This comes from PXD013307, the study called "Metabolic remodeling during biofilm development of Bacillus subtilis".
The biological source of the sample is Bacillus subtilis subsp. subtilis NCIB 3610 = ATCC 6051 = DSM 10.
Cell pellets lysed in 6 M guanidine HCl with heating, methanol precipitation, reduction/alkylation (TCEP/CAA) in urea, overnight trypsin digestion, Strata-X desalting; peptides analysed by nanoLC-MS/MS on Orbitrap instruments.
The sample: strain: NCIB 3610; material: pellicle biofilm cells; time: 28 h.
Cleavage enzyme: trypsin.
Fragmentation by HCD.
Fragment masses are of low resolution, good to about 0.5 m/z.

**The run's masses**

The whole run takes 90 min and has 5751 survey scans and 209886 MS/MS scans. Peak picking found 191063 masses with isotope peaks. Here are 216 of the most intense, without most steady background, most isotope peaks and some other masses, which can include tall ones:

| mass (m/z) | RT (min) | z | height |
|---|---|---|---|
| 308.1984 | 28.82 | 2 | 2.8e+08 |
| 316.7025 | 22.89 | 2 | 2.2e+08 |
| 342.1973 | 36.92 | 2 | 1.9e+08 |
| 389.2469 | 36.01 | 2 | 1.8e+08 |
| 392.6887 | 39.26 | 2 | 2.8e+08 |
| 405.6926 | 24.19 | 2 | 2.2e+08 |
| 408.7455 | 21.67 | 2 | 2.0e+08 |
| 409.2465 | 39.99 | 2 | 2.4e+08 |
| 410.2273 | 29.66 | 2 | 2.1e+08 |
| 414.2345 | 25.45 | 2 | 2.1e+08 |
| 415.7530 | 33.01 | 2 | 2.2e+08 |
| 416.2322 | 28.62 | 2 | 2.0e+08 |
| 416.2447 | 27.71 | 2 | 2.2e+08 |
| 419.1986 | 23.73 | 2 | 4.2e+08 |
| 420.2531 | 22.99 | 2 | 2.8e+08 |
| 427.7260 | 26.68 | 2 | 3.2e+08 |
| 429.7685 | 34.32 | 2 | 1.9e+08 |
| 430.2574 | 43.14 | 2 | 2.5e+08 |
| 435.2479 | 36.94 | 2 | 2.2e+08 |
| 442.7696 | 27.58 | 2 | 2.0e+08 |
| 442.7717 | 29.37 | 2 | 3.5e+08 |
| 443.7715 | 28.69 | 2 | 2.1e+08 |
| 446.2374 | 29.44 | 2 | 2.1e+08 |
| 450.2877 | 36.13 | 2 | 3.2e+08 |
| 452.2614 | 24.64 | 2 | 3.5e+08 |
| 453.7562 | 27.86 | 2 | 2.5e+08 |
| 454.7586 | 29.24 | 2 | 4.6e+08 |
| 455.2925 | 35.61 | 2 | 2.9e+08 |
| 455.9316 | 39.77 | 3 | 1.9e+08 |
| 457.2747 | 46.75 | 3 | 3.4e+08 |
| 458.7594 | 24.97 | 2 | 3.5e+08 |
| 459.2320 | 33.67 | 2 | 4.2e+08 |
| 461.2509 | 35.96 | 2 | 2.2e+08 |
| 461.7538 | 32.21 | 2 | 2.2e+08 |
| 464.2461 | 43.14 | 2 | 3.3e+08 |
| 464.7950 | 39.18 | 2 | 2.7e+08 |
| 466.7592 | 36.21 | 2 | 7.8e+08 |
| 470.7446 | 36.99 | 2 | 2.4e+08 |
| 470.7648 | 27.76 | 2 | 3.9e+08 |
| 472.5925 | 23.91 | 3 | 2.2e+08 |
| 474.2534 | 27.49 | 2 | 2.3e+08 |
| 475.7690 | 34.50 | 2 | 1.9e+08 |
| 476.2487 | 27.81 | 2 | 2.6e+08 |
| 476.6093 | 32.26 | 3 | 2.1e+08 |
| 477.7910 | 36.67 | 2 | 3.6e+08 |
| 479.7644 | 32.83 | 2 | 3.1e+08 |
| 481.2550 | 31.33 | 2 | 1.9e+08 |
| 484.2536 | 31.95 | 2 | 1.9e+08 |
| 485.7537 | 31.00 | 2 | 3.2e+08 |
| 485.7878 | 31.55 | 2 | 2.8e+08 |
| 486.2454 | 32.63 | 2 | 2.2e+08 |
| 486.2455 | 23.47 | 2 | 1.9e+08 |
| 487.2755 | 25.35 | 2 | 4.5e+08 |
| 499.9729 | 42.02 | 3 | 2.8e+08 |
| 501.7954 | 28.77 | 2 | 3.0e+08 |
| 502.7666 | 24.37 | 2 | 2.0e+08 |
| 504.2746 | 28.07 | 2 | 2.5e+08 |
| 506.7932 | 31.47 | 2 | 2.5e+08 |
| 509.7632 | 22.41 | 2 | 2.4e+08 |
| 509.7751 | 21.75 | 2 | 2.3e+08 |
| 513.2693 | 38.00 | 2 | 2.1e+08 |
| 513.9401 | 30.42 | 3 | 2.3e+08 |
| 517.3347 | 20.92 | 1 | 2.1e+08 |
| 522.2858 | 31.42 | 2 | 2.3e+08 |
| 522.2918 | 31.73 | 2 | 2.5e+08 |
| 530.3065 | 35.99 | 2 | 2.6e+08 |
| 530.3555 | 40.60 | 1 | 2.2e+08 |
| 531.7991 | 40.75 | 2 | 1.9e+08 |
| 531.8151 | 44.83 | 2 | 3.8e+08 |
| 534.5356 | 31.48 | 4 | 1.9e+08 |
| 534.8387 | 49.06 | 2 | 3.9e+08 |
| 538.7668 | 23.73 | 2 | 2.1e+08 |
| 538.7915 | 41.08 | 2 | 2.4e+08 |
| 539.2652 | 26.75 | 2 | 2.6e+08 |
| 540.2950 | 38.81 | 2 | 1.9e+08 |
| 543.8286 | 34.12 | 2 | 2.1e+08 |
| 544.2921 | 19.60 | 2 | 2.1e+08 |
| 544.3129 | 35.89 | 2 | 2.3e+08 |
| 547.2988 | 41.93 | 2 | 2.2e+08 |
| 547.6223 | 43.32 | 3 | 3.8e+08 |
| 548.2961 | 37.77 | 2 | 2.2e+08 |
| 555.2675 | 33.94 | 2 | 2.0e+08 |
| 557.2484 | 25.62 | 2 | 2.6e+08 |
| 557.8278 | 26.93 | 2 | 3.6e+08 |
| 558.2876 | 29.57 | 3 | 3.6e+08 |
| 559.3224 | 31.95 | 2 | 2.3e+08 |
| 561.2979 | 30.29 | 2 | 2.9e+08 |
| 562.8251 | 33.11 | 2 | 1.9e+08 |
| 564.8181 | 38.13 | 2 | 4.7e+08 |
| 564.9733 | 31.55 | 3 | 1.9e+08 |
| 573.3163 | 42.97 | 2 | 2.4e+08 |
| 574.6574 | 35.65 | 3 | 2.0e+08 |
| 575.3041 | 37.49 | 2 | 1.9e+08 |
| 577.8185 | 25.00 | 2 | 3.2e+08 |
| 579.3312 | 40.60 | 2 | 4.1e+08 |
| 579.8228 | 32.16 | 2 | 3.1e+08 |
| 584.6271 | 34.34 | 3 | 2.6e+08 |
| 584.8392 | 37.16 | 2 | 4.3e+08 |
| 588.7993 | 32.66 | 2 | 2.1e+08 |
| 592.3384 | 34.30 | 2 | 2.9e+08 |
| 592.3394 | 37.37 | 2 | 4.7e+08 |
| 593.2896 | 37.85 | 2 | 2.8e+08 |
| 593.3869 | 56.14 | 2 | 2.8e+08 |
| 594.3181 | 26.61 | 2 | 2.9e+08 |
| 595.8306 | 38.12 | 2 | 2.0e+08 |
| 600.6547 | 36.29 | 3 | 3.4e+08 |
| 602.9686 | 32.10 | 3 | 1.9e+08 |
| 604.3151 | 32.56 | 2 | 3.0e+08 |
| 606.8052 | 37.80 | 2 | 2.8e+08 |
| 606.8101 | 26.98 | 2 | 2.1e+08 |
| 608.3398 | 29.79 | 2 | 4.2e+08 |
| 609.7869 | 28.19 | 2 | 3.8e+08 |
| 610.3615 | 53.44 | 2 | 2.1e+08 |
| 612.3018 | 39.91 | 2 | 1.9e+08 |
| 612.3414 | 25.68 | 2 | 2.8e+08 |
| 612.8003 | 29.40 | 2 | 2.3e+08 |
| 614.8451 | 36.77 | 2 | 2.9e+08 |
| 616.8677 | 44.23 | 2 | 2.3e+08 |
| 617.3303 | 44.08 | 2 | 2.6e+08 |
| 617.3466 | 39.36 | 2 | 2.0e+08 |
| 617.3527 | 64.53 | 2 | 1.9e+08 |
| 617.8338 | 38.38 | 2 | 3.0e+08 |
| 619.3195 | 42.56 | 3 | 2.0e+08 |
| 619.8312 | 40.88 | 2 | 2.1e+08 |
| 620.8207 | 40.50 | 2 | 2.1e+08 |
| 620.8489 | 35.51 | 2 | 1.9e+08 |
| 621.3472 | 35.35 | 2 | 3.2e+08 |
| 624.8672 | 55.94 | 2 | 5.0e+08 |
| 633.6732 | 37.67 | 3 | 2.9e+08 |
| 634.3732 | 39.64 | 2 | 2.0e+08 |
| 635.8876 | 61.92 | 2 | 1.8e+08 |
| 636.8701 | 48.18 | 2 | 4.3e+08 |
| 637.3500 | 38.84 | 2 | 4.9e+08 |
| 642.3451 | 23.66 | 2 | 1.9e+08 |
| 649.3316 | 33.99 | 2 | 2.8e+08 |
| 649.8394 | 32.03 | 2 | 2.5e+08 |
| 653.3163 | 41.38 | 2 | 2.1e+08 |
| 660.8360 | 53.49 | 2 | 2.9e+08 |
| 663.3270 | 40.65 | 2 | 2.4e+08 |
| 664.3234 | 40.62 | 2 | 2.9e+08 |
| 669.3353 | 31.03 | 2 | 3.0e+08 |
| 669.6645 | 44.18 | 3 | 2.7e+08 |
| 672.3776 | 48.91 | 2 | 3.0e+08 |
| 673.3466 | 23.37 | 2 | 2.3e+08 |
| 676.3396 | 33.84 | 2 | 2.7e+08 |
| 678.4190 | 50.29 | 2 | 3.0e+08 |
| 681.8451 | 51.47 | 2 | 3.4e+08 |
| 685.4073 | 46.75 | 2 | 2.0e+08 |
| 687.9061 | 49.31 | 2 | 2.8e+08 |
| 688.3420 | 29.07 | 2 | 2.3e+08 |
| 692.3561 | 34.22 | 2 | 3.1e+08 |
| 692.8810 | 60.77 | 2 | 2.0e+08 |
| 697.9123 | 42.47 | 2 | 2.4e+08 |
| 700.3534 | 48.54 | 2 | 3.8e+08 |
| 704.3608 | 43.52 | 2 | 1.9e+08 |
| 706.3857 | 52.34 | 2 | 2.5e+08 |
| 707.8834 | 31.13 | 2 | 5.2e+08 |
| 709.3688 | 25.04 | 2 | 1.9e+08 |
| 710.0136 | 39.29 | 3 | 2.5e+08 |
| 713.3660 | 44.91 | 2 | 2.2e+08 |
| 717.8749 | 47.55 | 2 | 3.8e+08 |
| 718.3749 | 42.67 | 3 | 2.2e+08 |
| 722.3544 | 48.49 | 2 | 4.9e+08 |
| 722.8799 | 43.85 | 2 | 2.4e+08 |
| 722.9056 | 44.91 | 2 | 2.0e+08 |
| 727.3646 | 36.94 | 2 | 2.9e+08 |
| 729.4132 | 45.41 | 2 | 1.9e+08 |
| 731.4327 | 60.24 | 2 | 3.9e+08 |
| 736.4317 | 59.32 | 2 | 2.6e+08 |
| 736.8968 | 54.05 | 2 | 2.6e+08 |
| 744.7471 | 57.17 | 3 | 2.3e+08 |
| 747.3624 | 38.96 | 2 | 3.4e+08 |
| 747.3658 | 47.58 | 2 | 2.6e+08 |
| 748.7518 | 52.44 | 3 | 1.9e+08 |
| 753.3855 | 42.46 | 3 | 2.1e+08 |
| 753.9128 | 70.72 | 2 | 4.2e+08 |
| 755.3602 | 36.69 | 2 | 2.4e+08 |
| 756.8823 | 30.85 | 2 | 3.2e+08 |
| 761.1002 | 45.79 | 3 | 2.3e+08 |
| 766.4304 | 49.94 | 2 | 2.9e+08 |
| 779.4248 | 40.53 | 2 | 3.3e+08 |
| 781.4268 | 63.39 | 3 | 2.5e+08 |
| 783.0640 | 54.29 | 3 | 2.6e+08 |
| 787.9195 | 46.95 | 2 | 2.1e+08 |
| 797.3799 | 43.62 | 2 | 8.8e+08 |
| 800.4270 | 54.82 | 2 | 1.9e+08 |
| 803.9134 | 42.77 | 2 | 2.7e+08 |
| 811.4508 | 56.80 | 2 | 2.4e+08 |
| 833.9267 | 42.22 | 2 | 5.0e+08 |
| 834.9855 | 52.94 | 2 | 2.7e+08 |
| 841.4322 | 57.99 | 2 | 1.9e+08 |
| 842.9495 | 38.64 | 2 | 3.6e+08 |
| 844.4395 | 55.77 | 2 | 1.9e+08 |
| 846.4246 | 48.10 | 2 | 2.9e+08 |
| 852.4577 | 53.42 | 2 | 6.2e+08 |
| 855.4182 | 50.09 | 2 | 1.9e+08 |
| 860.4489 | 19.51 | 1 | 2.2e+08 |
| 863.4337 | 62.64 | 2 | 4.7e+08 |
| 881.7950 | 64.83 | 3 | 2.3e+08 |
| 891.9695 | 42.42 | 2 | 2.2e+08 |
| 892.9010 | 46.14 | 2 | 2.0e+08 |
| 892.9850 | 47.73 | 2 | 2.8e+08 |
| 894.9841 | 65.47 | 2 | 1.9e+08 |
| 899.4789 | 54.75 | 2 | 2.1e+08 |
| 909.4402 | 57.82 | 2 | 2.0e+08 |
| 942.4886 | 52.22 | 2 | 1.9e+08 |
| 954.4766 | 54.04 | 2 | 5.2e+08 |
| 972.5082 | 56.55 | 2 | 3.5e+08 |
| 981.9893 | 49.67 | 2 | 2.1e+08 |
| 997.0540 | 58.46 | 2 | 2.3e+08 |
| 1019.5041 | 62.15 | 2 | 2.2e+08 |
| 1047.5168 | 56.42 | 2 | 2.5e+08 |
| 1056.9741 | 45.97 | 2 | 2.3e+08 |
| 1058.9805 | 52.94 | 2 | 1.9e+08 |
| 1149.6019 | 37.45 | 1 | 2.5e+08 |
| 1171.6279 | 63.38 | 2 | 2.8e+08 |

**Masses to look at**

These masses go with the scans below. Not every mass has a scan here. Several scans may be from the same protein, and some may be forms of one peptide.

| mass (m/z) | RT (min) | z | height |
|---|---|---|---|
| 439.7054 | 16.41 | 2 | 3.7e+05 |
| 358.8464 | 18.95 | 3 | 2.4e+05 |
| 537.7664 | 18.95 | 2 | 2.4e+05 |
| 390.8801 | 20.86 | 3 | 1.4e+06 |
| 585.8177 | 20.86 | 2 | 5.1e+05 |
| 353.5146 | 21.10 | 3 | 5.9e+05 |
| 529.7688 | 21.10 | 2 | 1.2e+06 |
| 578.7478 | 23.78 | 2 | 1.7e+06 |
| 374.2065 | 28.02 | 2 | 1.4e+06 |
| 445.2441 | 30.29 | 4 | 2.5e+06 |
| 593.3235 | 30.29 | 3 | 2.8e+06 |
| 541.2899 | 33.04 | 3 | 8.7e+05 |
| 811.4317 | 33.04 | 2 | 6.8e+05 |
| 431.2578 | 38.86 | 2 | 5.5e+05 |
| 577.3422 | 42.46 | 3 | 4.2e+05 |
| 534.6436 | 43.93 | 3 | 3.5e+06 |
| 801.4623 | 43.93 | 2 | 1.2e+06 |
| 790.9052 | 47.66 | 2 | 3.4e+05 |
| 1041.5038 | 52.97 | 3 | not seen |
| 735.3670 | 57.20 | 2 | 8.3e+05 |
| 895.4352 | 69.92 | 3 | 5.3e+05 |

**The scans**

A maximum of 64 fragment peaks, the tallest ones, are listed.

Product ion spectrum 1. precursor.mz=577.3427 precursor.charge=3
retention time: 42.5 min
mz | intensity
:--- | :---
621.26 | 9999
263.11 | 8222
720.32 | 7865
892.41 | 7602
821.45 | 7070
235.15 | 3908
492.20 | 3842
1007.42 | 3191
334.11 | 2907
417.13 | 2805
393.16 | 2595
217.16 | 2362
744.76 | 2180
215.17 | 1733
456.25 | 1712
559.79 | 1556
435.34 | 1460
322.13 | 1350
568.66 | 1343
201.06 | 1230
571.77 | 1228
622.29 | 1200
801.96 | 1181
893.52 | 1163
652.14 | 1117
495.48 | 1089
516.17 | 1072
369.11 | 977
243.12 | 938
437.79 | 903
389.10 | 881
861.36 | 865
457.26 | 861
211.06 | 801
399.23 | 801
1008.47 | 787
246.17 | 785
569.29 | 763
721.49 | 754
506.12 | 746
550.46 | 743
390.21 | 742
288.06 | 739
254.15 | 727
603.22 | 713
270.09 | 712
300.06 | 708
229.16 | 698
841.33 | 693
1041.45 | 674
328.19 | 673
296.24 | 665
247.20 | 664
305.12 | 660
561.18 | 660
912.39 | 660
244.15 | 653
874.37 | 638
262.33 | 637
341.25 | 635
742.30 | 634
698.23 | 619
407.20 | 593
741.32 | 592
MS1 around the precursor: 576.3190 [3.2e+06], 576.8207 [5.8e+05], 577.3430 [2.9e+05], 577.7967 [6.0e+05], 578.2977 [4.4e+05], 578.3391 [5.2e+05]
Ion assignments: 246.17: y2 | 456.25: y4 | 569.29: y5 | 861.36: y7 | 495.48: y8++ | 369.11: y9+++ | 652.14: y11++ | 744.76: y13++ | 801.96: y14++ | 741.32: b7 | 435.34: b8++ | 341.25: y3-H2O | 296.24: b3-NH3
ID: KIADVVDKYEIPLVK
Posterior probability: 0.90
Protein: Nitrite reductase [NAD(P)H] (nasD, P42435)

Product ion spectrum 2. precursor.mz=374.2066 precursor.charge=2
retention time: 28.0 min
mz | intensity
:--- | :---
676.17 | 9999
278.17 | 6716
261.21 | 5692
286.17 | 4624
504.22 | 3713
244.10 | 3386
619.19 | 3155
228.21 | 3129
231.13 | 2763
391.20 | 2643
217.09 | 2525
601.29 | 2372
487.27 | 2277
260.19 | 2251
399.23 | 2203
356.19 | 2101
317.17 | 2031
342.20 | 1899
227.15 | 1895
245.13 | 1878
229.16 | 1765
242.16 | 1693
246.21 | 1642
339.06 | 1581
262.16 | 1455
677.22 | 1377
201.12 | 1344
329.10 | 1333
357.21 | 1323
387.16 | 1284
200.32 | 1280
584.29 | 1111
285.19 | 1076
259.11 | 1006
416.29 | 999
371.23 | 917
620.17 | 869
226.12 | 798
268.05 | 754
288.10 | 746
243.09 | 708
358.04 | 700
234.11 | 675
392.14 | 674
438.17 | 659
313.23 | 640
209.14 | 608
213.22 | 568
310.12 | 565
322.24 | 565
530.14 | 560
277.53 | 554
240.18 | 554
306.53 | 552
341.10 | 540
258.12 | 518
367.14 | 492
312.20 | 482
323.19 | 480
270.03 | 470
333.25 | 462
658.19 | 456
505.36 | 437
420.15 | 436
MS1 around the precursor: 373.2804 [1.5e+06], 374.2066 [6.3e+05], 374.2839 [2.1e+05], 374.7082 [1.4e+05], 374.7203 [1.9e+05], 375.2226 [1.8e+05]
Ion assignments: 278.17: y2 | 391.20: y3 | 504.22: y4 | 619.19: y5 | 310.12: y5++ | 676.17: y6 | 244.10: b3 | 601.29: b6 | 260.19: y2-H2O | 487.27: y4-NH3 | 226.12: b3-H2O | 339.06: b4-H2O or y6++ | 392.14: y3 iso1 | 505.36: y4 iso1 | 620.17: y5 iso1 | 677.22: y6 iso1
ID: AGDLLMK
Posterior probability: 0.99
Protein: Nitrite reductase [NAD(P)H] (nasD, P42435)

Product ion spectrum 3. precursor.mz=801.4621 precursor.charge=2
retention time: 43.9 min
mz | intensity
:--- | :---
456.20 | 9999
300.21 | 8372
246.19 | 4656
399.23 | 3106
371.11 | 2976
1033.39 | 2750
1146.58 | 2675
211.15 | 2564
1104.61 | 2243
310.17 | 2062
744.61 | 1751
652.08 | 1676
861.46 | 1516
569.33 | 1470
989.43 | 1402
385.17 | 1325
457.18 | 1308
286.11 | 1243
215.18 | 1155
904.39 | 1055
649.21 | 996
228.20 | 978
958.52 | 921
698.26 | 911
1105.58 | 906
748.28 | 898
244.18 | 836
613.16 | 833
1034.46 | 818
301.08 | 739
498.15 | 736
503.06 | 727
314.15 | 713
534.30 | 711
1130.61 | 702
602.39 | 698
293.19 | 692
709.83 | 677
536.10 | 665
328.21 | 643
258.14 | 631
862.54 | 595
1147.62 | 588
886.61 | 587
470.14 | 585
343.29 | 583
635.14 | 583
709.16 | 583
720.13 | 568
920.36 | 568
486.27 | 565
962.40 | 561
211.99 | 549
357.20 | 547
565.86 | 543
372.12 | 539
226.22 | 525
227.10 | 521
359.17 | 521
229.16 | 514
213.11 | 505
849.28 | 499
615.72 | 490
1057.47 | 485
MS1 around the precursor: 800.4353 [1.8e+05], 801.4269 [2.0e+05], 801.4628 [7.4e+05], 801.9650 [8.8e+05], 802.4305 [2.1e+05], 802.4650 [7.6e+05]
Compared with scan 1, this peptide measures about 128.10 Da lighter. Recurring here: that scan's y2, y4, y5, y7 and y11++. Shifted by that mass: that scan's b7 to 613.16 (b6 here).
Ion assignments: 246.19: y2 | 359.17: y3 | 456.20: y4 | 569.33: y5 | 698.26: y6 | 861.46: y7 | 989.43: y8 | 1104.61: y9 | 602.39: y10++ | 652.08: y11++ | 300.21: b3 | 399.23: b4 | 498.15: b5 | 613.16: b6 | 904.39: b8 | 1033.39: b9 | 1146.58: b10 | 228.20: y2-H2O | 470.14: a5 | 371.11: a4 or b7++ | 457.18: y4 iso1 | 862.54: y7 iso1 | 1034.46: b9 iso1 | 1105.58: y9 iso1 | 1147.62: b10 iso1
ID: IADVVDKYEIPLVK
Posterior probability: 0.99
Protein: Nitrite reductase [NAD(P)H] (nasD, P42435)

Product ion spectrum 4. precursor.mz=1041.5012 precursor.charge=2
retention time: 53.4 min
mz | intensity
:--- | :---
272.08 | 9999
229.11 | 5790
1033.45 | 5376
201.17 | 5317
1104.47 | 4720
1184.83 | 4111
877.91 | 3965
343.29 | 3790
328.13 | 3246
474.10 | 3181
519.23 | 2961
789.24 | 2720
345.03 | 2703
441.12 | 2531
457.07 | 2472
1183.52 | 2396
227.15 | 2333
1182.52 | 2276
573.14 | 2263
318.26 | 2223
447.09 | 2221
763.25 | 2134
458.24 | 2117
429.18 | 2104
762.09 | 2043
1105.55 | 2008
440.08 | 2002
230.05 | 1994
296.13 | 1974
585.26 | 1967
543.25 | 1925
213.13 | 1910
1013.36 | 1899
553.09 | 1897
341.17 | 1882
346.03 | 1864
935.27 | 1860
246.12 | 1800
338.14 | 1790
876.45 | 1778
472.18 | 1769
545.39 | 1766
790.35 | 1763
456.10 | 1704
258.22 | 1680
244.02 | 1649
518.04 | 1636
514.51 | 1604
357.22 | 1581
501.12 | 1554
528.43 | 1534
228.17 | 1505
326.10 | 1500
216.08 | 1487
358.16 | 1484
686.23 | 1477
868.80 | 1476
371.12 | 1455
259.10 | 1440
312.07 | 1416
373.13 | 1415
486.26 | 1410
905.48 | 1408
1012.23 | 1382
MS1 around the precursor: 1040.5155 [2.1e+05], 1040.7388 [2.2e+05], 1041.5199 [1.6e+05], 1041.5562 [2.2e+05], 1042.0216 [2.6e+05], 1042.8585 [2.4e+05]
Ion assignments: 338.14: y2 | 501.12: y3 | 905.48: y6 | 1033.45: y8 | 1104.47: y9 | 216.08: b2 | 345.03: b3 | 474.10: b4 | 573.14: b5 | 686.23: b6 | 328.13: b3-NH3 | 456.10: b4-H2O | 457.07: b4-NH3 | 1105.55: y9 iso1
ID: TNEEVLEYAGAYLQYYR
Posterior probability: 0.99
Protein: Nitrite reductase [NAD(P)H] (nasD, P42435)

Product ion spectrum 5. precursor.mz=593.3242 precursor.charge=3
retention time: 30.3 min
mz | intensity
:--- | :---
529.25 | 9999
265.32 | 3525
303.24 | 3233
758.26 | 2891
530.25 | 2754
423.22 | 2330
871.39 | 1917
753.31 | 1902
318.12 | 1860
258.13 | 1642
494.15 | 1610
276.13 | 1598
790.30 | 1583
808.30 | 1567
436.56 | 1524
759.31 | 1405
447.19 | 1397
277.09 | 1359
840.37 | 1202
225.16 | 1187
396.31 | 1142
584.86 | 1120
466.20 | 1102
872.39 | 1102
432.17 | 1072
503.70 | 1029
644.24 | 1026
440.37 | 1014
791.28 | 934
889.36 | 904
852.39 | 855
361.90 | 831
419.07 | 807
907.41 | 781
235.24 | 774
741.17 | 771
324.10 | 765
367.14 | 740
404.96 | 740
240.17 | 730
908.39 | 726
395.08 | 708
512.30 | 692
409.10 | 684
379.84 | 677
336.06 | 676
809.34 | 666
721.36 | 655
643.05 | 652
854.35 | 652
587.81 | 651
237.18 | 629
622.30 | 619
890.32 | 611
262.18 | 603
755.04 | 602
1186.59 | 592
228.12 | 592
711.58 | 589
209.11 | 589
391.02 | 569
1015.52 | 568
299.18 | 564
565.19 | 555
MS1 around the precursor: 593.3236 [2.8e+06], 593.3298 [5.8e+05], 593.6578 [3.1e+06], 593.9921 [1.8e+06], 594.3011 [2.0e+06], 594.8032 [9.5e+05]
Ion assignments: 303.24: y2 | 432.17: y3 | 529.25: y4 | 265.32: y4++ | 644.24: y5 | 758.26: y6 | 871.39: y7 | 643.05: y11++ | 711.58: y12++ | 755.04: y13++ | 503.70: y13+++ | 840.37: y15++ | 494.15: b5 | 721.36: b7 | 808.30: b8 | 907.41: b9 | 512.30: y4-NH3 | 854.35: y7-NH3 | 790.30: b8-H2O | 889.36: b9-H2O | 466.20: a5 | 530.25: y4 iso1 | 759.31: y6 iso1 | 791.28: b8-H2O iso1 | 809.34: b8 iso1 | 872.39: y7 iso1 | 890.32: b9-H2O iso1
ID: VGLSHVQSVLNDPEKR
Posterior probability: 0.99
Protein: Nitrite reductase [NAD(P)H] (nasD, P42435)

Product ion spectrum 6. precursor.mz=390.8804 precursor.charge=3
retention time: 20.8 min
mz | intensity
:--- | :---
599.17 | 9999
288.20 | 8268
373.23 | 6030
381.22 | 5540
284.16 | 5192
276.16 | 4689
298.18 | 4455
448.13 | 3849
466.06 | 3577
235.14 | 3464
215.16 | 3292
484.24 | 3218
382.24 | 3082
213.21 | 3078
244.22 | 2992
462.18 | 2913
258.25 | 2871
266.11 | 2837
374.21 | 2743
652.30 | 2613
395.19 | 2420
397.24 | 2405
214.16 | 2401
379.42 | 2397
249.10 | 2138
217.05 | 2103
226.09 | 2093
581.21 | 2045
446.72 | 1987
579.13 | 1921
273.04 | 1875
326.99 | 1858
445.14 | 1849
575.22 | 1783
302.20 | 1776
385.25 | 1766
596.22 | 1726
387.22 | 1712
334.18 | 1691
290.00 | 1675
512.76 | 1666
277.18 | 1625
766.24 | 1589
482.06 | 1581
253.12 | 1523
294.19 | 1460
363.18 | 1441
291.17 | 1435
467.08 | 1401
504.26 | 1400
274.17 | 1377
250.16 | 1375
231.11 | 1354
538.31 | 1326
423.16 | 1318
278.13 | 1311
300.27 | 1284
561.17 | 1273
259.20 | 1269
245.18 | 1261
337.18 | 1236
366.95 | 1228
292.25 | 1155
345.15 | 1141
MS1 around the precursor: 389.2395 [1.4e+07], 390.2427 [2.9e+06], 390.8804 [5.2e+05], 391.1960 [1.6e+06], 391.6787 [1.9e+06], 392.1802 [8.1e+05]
Ion assignments: 284.16: y2 | 381.22: y3 | 596.22: y5 | 448.13: y8++ | 276.16: b2 | 462.18: b4 | 575.22: b5 | 288.20: b5++ | 345.15: b6++ | 512.76: b9++ or y9-H2O++
ID: KFEGLNTPHK
Posterior probability: 0.99
Protein: Nitrite reductase [NAD(P)H] (nasD, P42435)

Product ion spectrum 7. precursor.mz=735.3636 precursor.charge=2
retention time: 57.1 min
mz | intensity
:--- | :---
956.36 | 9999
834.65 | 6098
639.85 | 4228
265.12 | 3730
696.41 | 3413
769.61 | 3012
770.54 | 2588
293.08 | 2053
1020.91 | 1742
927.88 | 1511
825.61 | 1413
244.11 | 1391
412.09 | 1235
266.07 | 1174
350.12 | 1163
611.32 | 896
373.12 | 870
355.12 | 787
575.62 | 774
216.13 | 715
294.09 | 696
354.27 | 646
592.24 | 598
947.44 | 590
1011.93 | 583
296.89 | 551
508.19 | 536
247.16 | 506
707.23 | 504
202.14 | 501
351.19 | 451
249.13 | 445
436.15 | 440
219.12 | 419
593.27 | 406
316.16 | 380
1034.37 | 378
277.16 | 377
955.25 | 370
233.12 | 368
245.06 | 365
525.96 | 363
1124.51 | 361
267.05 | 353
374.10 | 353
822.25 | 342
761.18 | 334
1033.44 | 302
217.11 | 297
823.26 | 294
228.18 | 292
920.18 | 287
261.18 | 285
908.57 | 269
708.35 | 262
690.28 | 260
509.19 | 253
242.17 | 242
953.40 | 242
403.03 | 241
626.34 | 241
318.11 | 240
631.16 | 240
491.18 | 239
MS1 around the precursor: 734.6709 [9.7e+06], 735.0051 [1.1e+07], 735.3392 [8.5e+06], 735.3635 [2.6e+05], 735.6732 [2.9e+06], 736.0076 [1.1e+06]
Ion assignments: none
ID: no confident match

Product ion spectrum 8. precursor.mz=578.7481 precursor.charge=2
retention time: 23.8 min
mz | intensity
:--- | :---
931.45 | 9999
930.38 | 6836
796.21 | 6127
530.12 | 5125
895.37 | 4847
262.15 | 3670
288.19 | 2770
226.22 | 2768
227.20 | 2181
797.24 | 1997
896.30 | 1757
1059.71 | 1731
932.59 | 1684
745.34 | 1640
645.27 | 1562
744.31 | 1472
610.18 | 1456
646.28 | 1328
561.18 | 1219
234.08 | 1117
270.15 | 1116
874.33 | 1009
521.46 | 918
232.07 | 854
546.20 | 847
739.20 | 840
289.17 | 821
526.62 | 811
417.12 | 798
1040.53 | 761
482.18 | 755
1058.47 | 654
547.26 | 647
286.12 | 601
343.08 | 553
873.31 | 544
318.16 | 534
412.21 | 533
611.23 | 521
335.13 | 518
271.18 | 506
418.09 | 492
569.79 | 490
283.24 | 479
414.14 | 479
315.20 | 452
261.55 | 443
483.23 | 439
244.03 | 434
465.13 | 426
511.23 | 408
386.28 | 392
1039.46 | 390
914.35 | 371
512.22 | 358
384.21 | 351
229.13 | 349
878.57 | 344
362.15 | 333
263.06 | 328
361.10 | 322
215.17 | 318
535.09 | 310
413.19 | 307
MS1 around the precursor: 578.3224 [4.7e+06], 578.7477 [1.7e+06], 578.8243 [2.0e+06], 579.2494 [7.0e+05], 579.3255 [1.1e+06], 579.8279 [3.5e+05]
Ion assignments: 335.13: y2 | 482.18: y3 | 610.18: y4 | 739.20: y5 | 796.21: y6 | 895.37: y7 | 262.15: b2 | 361.10: b3 | 318.16: y2-NH3 | 465.13: y3-NH3 | 244.03: b2-H2O | 343.08: b3-H2O | 234.08: a2 | 569.79: p-H2O++ | 611.23: y4 iso1 | 797.24: y6 iso1 | 896.30: y7 iso1
ID: TC(+57.02)VGEQFC(+57.02)R
Posterior probability: 0.99
Protein: Nitrite reductase [NAD(P)H] (nasD, P42435)

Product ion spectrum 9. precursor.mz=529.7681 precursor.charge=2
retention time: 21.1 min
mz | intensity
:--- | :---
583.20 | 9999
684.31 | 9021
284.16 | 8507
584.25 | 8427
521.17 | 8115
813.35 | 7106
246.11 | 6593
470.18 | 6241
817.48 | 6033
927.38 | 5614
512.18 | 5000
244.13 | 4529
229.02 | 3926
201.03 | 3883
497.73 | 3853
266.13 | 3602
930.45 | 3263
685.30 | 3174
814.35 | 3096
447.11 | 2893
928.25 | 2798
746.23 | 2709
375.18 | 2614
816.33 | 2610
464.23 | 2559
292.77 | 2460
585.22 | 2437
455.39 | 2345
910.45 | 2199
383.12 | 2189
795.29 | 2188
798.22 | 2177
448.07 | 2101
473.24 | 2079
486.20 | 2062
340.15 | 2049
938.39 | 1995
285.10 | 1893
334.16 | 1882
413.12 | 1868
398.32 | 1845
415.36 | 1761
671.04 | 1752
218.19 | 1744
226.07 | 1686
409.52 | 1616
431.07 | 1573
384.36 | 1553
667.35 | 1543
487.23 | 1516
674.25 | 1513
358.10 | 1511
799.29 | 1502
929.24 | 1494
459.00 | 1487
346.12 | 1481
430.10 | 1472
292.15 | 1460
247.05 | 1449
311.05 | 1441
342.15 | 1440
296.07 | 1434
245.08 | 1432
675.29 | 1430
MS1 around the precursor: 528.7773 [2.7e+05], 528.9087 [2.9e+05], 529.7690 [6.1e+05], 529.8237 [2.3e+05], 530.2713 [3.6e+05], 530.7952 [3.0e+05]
Ion assignments: 284.16: y2 | 383.12: y3 | 470.18: y4 | 583.20: y5 | 292.15: y5++ | 684.31: y6 | 813.35: y7 | 927.38: y8 | 464.23: y8++ | 246.11: b2 | 375.18: b3 | 266.13: y2-H2O | 229.02: b2-NH3 | 358.10: b3-NH3 | 685.30: y6 iso1 | 814.35: y7 iso1 | 928.25: y8 iso1
ID: MNETLSVHK
Posterior probability: 0.99
Protein: Nitrite reductase [NAD(P)H] (nasD, P42435)

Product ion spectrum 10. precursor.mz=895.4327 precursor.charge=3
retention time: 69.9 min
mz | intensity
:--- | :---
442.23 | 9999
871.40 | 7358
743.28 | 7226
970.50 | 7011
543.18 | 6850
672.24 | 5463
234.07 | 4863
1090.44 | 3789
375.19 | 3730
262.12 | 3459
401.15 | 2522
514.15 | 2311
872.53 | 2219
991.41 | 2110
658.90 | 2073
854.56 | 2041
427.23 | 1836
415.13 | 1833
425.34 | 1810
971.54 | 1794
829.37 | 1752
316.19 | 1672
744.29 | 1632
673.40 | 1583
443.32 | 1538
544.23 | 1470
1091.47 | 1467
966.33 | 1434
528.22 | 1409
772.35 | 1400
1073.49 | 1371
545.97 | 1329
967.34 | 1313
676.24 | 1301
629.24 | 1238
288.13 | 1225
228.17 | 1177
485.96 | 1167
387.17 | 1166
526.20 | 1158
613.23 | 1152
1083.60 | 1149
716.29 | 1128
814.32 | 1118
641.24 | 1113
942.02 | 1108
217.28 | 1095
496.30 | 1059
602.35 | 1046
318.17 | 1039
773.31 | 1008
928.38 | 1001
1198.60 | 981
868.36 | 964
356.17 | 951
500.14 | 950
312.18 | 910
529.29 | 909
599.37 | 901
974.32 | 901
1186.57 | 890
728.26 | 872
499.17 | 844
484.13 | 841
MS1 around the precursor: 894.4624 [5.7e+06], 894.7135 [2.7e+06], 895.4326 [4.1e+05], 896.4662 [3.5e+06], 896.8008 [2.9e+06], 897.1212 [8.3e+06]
Ion assignments: none
ID: unidentified

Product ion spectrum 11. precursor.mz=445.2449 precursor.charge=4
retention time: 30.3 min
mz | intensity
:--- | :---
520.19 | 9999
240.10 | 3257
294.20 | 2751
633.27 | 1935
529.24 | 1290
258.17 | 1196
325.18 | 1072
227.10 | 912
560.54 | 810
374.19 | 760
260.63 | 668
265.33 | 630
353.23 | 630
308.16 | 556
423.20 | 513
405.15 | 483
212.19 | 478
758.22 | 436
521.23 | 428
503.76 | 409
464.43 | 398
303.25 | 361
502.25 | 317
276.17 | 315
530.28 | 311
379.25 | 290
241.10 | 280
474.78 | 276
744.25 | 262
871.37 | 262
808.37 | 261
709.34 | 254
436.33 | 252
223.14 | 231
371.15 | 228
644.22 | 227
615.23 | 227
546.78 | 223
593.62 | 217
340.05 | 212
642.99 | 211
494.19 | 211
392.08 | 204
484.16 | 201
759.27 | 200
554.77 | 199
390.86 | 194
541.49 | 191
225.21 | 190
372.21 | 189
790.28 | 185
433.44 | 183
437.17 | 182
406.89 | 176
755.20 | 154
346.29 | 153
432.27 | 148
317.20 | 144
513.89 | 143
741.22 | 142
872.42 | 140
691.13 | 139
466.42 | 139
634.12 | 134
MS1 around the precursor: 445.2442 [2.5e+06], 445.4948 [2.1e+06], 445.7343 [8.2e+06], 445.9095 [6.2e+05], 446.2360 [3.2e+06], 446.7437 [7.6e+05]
The same neutral mass as scan 5, at another charge and at about the same time. The peaks in common include scan 5's b5, b8, y2, y5, y6, y7 and y11++.
Ion assignments: 303.25: y2 | 644.22: y5 | 758.22: y6 | 871.37: y7 | 642.99: y11++ | 560.54: y15+++ | 494.19: b5 | 808.37: b8 | 520.19: y9-H2O++ | 529.24: y4 or y9++ | 759.27: y6 iso1 | 872.42: y7 iso1
ID: VGLSHVQSVLNDPEKR
Posterior probability: 0.99
Protein: Nitrite reductase [NAD(P)H] (nasD, P42435)

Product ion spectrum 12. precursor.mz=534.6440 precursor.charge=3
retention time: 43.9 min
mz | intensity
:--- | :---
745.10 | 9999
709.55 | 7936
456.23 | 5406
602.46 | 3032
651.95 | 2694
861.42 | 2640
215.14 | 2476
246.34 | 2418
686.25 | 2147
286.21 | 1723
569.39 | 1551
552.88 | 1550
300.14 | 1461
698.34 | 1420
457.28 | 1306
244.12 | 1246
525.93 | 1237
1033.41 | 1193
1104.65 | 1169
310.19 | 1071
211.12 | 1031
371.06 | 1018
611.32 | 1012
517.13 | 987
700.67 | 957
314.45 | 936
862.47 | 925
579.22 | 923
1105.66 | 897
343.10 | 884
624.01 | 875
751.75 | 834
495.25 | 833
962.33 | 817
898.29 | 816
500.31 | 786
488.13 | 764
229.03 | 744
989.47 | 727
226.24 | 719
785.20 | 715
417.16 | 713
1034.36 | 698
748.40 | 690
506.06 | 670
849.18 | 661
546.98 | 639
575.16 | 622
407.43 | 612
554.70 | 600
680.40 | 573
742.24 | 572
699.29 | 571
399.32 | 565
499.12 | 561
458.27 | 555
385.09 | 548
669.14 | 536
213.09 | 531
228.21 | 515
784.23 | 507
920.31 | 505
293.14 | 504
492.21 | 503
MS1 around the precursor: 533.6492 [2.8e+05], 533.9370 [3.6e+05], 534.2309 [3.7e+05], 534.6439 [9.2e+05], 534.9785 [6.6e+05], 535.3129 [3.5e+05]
The same neutral mass as scan 3, in a different charge state and at about the same time. Recurring here: that scan's y4, y5, y6, y7, y8, y9, y10++ and y11++.
Ion assignments: 246.34: y2 | 456.23: y4 | 569.39: y5 | 698.34: y6 | 861.42: y7 | 989.47: y8 | 495.25: y8++ | 1104.65: y9 | 552.88: y9++ | 602.46: y10++ | 651.95: y11++ | 709.55: y12++ | 745.10: y13++ | 300.14: b3 | 399.32: b4 | 1033.41: b9 | 517.13: b9++ | 228.21: y2-H2O | 680.40: y6-H2O | 371.06: b7++ or a4 | 457.28: y4 iso1 | 699.29: y6 iso1 | 862.47: y7 iso1 | 1034.36: b9 iso1 | 1105.66: y9 iso1
ID: IADVVDKYEIPLVK
Posterior probability: 0.99
Protein: Nitrite reductase [NAD(P)H] (nasD, P42435)

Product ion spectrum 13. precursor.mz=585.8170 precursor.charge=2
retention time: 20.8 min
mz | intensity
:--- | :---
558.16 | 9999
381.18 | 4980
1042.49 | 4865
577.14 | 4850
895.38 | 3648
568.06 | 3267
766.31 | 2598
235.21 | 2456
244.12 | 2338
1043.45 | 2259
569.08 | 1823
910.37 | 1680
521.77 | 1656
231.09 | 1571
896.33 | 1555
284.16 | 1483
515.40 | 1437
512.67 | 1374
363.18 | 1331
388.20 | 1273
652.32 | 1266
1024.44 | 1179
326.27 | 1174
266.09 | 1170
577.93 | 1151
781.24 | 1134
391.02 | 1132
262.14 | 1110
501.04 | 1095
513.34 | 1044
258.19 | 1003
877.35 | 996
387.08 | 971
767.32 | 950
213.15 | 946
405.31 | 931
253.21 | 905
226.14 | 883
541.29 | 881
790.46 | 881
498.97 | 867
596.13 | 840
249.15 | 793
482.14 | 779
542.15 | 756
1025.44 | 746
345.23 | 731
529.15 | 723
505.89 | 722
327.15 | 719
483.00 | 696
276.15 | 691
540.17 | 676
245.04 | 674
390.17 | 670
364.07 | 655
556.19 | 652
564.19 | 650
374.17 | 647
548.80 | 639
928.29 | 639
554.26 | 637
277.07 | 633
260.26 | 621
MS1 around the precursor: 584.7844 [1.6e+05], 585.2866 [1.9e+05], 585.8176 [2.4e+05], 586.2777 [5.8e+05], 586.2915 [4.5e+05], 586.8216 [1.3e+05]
The same neutral mass as scan 6, at another charge and at about the same time. Recurring here: scan 6's b2, b6++, y2, y3 and y5.
Ion assignments: 284.16: y2 | 381.18: y3 | 482.14: y4 | 596.13: y5 | 766.31: y7 | 895.38: y8 | 1042.49: y9 | 521.77: y9++ | 276.15: b2 | 405.31: b3 | 345.23: b6++ | 790.46: b7 | 1024.44: b9 | 266.09: y2-H2O | 363.18: y3-H2O | 877.35: y8-H2O | 258.19: b2-H2O | 387.08: b3-H2O | 388.20: b3-NH3 | 558.16: b5-NH3 | 512.67: b9++ or y9-H2O++ | 577.14: p-H2O++ | 767.32: y7 iso1 | 896.33: y8 iso1 | 1043.45: y9 iso1
ID: KFEGLNTPHK
Posterior probability: 0.99
Protein: Nitrite reductase [NAD(P)H] (nasD, P42435)

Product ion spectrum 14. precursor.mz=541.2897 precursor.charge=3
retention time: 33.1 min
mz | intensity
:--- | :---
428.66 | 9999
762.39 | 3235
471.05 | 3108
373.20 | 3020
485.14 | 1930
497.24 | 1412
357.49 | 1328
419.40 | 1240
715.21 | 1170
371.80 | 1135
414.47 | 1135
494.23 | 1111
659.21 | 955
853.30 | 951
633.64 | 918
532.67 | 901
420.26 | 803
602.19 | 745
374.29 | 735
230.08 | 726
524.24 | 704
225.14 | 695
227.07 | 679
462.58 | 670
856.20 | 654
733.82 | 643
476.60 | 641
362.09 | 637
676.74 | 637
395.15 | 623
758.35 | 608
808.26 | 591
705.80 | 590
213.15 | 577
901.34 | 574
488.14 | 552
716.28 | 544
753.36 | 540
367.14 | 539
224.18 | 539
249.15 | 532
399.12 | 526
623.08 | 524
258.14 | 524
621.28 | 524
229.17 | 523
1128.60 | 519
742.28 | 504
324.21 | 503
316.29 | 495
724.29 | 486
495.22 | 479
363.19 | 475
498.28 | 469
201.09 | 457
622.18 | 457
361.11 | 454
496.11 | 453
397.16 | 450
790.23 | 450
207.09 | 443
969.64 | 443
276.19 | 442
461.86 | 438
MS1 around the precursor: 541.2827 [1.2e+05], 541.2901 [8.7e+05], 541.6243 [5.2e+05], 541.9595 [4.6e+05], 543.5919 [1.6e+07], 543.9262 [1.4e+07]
Against scan 11, this peptide measures about 156.10 Da lighter. Shared peaks include that scan's b5. Moved by the same mass: that scan's y5 to 488.14 (y4 here), y6 to 602.19 (y5 here), y7 to 715.21 (y6 here).
Ion assignments: 276.19: y2 | 373.20: y3 | 488.14: y4 | 602.19: y5 | 715.21: y6 | 901.34: y8 | 1128.60: y10 | 633.64: y11++ | 676.74: y12++ | 762.39: y14++ | 494.23: b5 | 258.14: y2-H2O | 374.29: y3 iso1 | 495.22: b5 iso1 | 716.28: y6 iso1
ID: VGLSHVQSVLNDPEK
Posterior probability: 0.99
Protein: Nitrite reductase [NAD(P)H] (nasD, P42435)

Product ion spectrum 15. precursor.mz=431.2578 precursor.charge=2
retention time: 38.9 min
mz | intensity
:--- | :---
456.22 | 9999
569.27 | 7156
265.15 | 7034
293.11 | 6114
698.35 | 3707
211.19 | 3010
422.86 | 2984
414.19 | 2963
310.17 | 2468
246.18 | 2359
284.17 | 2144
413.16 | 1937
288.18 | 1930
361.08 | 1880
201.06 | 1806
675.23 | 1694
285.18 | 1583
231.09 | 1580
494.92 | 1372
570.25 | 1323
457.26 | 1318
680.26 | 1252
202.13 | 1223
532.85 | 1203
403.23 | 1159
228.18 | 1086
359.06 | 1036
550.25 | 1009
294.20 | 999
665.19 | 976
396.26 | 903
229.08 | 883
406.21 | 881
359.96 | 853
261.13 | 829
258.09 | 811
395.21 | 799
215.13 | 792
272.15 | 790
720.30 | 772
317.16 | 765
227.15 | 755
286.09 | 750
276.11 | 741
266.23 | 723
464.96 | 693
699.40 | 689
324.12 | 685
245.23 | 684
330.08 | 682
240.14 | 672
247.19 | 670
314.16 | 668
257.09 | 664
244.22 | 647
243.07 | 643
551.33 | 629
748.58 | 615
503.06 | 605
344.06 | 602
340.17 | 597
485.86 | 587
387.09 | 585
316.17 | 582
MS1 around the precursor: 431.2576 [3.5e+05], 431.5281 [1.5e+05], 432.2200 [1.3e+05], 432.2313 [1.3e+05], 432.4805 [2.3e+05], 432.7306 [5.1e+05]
Compared with scan 3, the neutral mass is about 740.41 Da lighter. The peaks in common include scan 3's y2, y3, y4, y5 and y6. Shifted by that mass: scan 3's b9 to 293.11 (b2 here), b10 to 406.21 (b3 here).
Ion assignments: 246.18: y2 | 359.06: y3 | 456.22: y4 | 569.27: y5 | 698.35: y6 | 293.11: b2 | 406.21: b3 | 265.15: a2 | 457.26: y4 iso1 | 570.25: y5 iso1 | 699.40: y6 iso1
ID: YEIPLVK
Posterior probability: 0.99
Protein: Nitrite reductase [NAD(P)H] (nasD, P42435)

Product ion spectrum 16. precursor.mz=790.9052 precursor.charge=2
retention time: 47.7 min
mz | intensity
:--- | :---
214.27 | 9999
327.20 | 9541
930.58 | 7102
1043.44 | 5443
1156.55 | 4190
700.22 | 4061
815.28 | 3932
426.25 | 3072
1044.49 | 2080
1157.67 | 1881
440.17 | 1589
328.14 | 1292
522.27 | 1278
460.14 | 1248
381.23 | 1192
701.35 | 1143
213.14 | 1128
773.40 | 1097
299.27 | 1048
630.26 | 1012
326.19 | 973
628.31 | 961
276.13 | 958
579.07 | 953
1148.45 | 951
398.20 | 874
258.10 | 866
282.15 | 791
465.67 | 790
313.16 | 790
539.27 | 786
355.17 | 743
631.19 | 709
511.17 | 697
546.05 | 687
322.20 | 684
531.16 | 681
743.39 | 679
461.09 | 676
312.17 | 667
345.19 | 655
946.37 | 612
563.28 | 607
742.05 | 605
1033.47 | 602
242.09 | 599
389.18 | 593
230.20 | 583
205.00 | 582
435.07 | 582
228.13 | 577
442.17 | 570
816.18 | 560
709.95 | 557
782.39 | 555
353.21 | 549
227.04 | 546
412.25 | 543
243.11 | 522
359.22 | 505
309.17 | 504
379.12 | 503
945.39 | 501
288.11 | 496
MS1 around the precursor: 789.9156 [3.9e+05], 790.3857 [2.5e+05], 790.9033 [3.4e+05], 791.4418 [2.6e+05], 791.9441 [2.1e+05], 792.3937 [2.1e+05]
Ion assignments: 276.13: y2 | 389.18: y3 | 460.14: y4 | 630.26: y6 | 743.39: y7 | 945.39: y9 | 205.00: b2 | 258.10: y2-H2O | 442.17: y4-H2O | 288.11: b3-H2O | 531.16: b5-H2O
ID: FGTQDSMALGIALEK
Posterior probability: 0.90
Protein: Nitrite reductase [NAD(P)H] (nasD, P42435)

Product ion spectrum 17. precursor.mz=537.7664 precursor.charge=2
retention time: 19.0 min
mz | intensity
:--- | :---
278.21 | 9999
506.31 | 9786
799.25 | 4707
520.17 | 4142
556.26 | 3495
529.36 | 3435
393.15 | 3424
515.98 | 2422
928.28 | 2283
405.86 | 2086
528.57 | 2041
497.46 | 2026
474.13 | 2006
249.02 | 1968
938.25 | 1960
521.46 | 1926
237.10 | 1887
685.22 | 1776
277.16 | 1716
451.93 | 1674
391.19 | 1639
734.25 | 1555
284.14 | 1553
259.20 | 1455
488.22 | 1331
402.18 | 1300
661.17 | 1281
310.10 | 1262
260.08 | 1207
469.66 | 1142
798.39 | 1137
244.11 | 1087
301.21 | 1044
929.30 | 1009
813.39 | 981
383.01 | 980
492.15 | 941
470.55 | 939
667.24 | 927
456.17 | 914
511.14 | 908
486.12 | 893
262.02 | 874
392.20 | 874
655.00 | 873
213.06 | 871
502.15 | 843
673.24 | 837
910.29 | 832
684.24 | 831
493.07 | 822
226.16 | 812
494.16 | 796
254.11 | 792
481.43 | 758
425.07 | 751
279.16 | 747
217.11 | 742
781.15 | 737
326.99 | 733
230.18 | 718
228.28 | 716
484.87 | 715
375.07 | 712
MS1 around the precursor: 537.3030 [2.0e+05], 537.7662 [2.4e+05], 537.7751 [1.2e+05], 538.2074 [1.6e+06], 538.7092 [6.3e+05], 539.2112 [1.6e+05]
Relative to scan 9, the neutral mass is about 16.00 Da heavier. Shared peaks include scan 9's y2, y6 and y7. Moved by the same mass: that scan's b2 to 262.02, b3 to 391.19.
Ion assignments: 284.14: y2 | 684.24: y6 | 813.39: y7 | 262.02: b2 | 391.19: b3 | 492.15: b4 | 928.28: b8 | 244.11: b2-H2O | 474.13: b4-H2O | 910.29: b8-H2O or y8-NH3 | 929.30: b8 iso1
ID: M(+15.99)NETLSVHK
Posterior probability: 0.99
Protein: Nitrite reductase [NAD(P)H] (nasD, P42435)

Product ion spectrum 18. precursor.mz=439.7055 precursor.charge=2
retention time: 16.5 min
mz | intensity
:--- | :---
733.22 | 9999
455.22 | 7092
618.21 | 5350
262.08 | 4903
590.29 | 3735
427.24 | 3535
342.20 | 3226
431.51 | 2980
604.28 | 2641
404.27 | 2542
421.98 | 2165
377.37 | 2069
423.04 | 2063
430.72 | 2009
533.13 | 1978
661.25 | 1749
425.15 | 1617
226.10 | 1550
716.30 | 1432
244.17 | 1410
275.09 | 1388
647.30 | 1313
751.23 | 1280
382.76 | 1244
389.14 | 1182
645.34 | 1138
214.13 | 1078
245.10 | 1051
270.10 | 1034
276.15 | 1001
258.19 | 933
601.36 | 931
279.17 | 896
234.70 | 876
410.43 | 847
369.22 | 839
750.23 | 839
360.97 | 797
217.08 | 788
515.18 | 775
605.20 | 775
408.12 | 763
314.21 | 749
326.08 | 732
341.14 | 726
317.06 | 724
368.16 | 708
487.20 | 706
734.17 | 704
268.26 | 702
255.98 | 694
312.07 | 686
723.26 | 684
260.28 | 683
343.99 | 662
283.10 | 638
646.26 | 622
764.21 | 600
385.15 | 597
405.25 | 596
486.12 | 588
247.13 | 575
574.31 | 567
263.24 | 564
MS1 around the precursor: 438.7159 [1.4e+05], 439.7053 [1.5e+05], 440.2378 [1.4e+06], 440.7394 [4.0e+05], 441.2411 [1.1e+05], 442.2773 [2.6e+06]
Ion assignments: 260.28: y2 | 317.06: y3 | 404.27: y4 | 533.13: y5 | 604.28: y6 | 764.21: y7 | 382.76: y7++ | 275.09: b2 | 515.18: y5-H2O | 247.13: a2 | 430.72: p-H2O++ | 405.25: y4 iso1 | 605.20: y6 iso1
ID: NC(+57.02)AESGIK
Posterior probability: 0.90
Protein: Nitrite reductase [NAD(P)H] (nasD, P42435)

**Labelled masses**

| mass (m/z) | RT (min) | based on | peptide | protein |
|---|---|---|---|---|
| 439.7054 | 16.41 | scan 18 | NC(+57.02)AESGIK | nasD |
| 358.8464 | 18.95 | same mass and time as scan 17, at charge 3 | M(+15.99)NETLSVHK | nasD |
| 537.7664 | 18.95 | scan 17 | M(+15.99)NETLSVHK | nasD |
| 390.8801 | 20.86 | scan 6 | KFEGLNTPHK | nasD |
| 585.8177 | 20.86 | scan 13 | KFEGLNTPHK | nasD |
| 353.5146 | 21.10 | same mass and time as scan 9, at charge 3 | MNETLSVHK | nasD |
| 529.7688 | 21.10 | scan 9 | MNETLSVHK | nasD |
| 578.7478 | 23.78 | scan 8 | TC(+57.02)VGEQFC(+57.02)R | nasD |
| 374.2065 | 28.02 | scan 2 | AGDLLMK | nasD |
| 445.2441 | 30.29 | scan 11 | VGLSHVQSVLNDPEKR | nasD |
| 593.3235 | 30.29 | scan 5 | VGLSHVQSVLNDPEKR | nasD |
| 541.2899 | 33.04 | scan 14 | VGLSHVQSVLNDPEK | nasD |
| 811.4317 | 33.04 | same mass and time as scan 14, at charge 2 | VGLSHVQSVLNDPEK | nasD |
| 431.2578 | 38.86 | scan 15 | YEIPLVK | nasD |
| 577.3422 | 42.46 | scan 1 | KIADVVDKYEIPLVK | nasD |
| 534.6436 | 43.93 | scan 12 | IADVVDKYEIPLVK | nasD |
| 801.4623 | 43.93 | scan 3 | IADVVDKYEIPLVK | nasD |
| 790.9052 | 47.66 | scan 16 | FGTQDSMALGIALEK | nasD |
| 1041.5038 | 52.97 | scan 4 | TNEEVLEYAGAYLQYYR | nasD |
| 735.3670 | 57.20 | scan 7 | no label | - |
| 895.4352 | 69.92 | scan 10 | no label | - |

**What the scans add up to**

- Scans 1, 2, 3, 4, 5, 6, 8, 9, 11, 12, 13, 14, 15, 16, 17 and 18: 12 peptides of Nitrite reductase [NAD(P)H] (nasD, P42435). These scans cover residues 579-593, 634-667, 678-685, 710-716, 719-735, 751-766 and 773-781 of its 805 residues.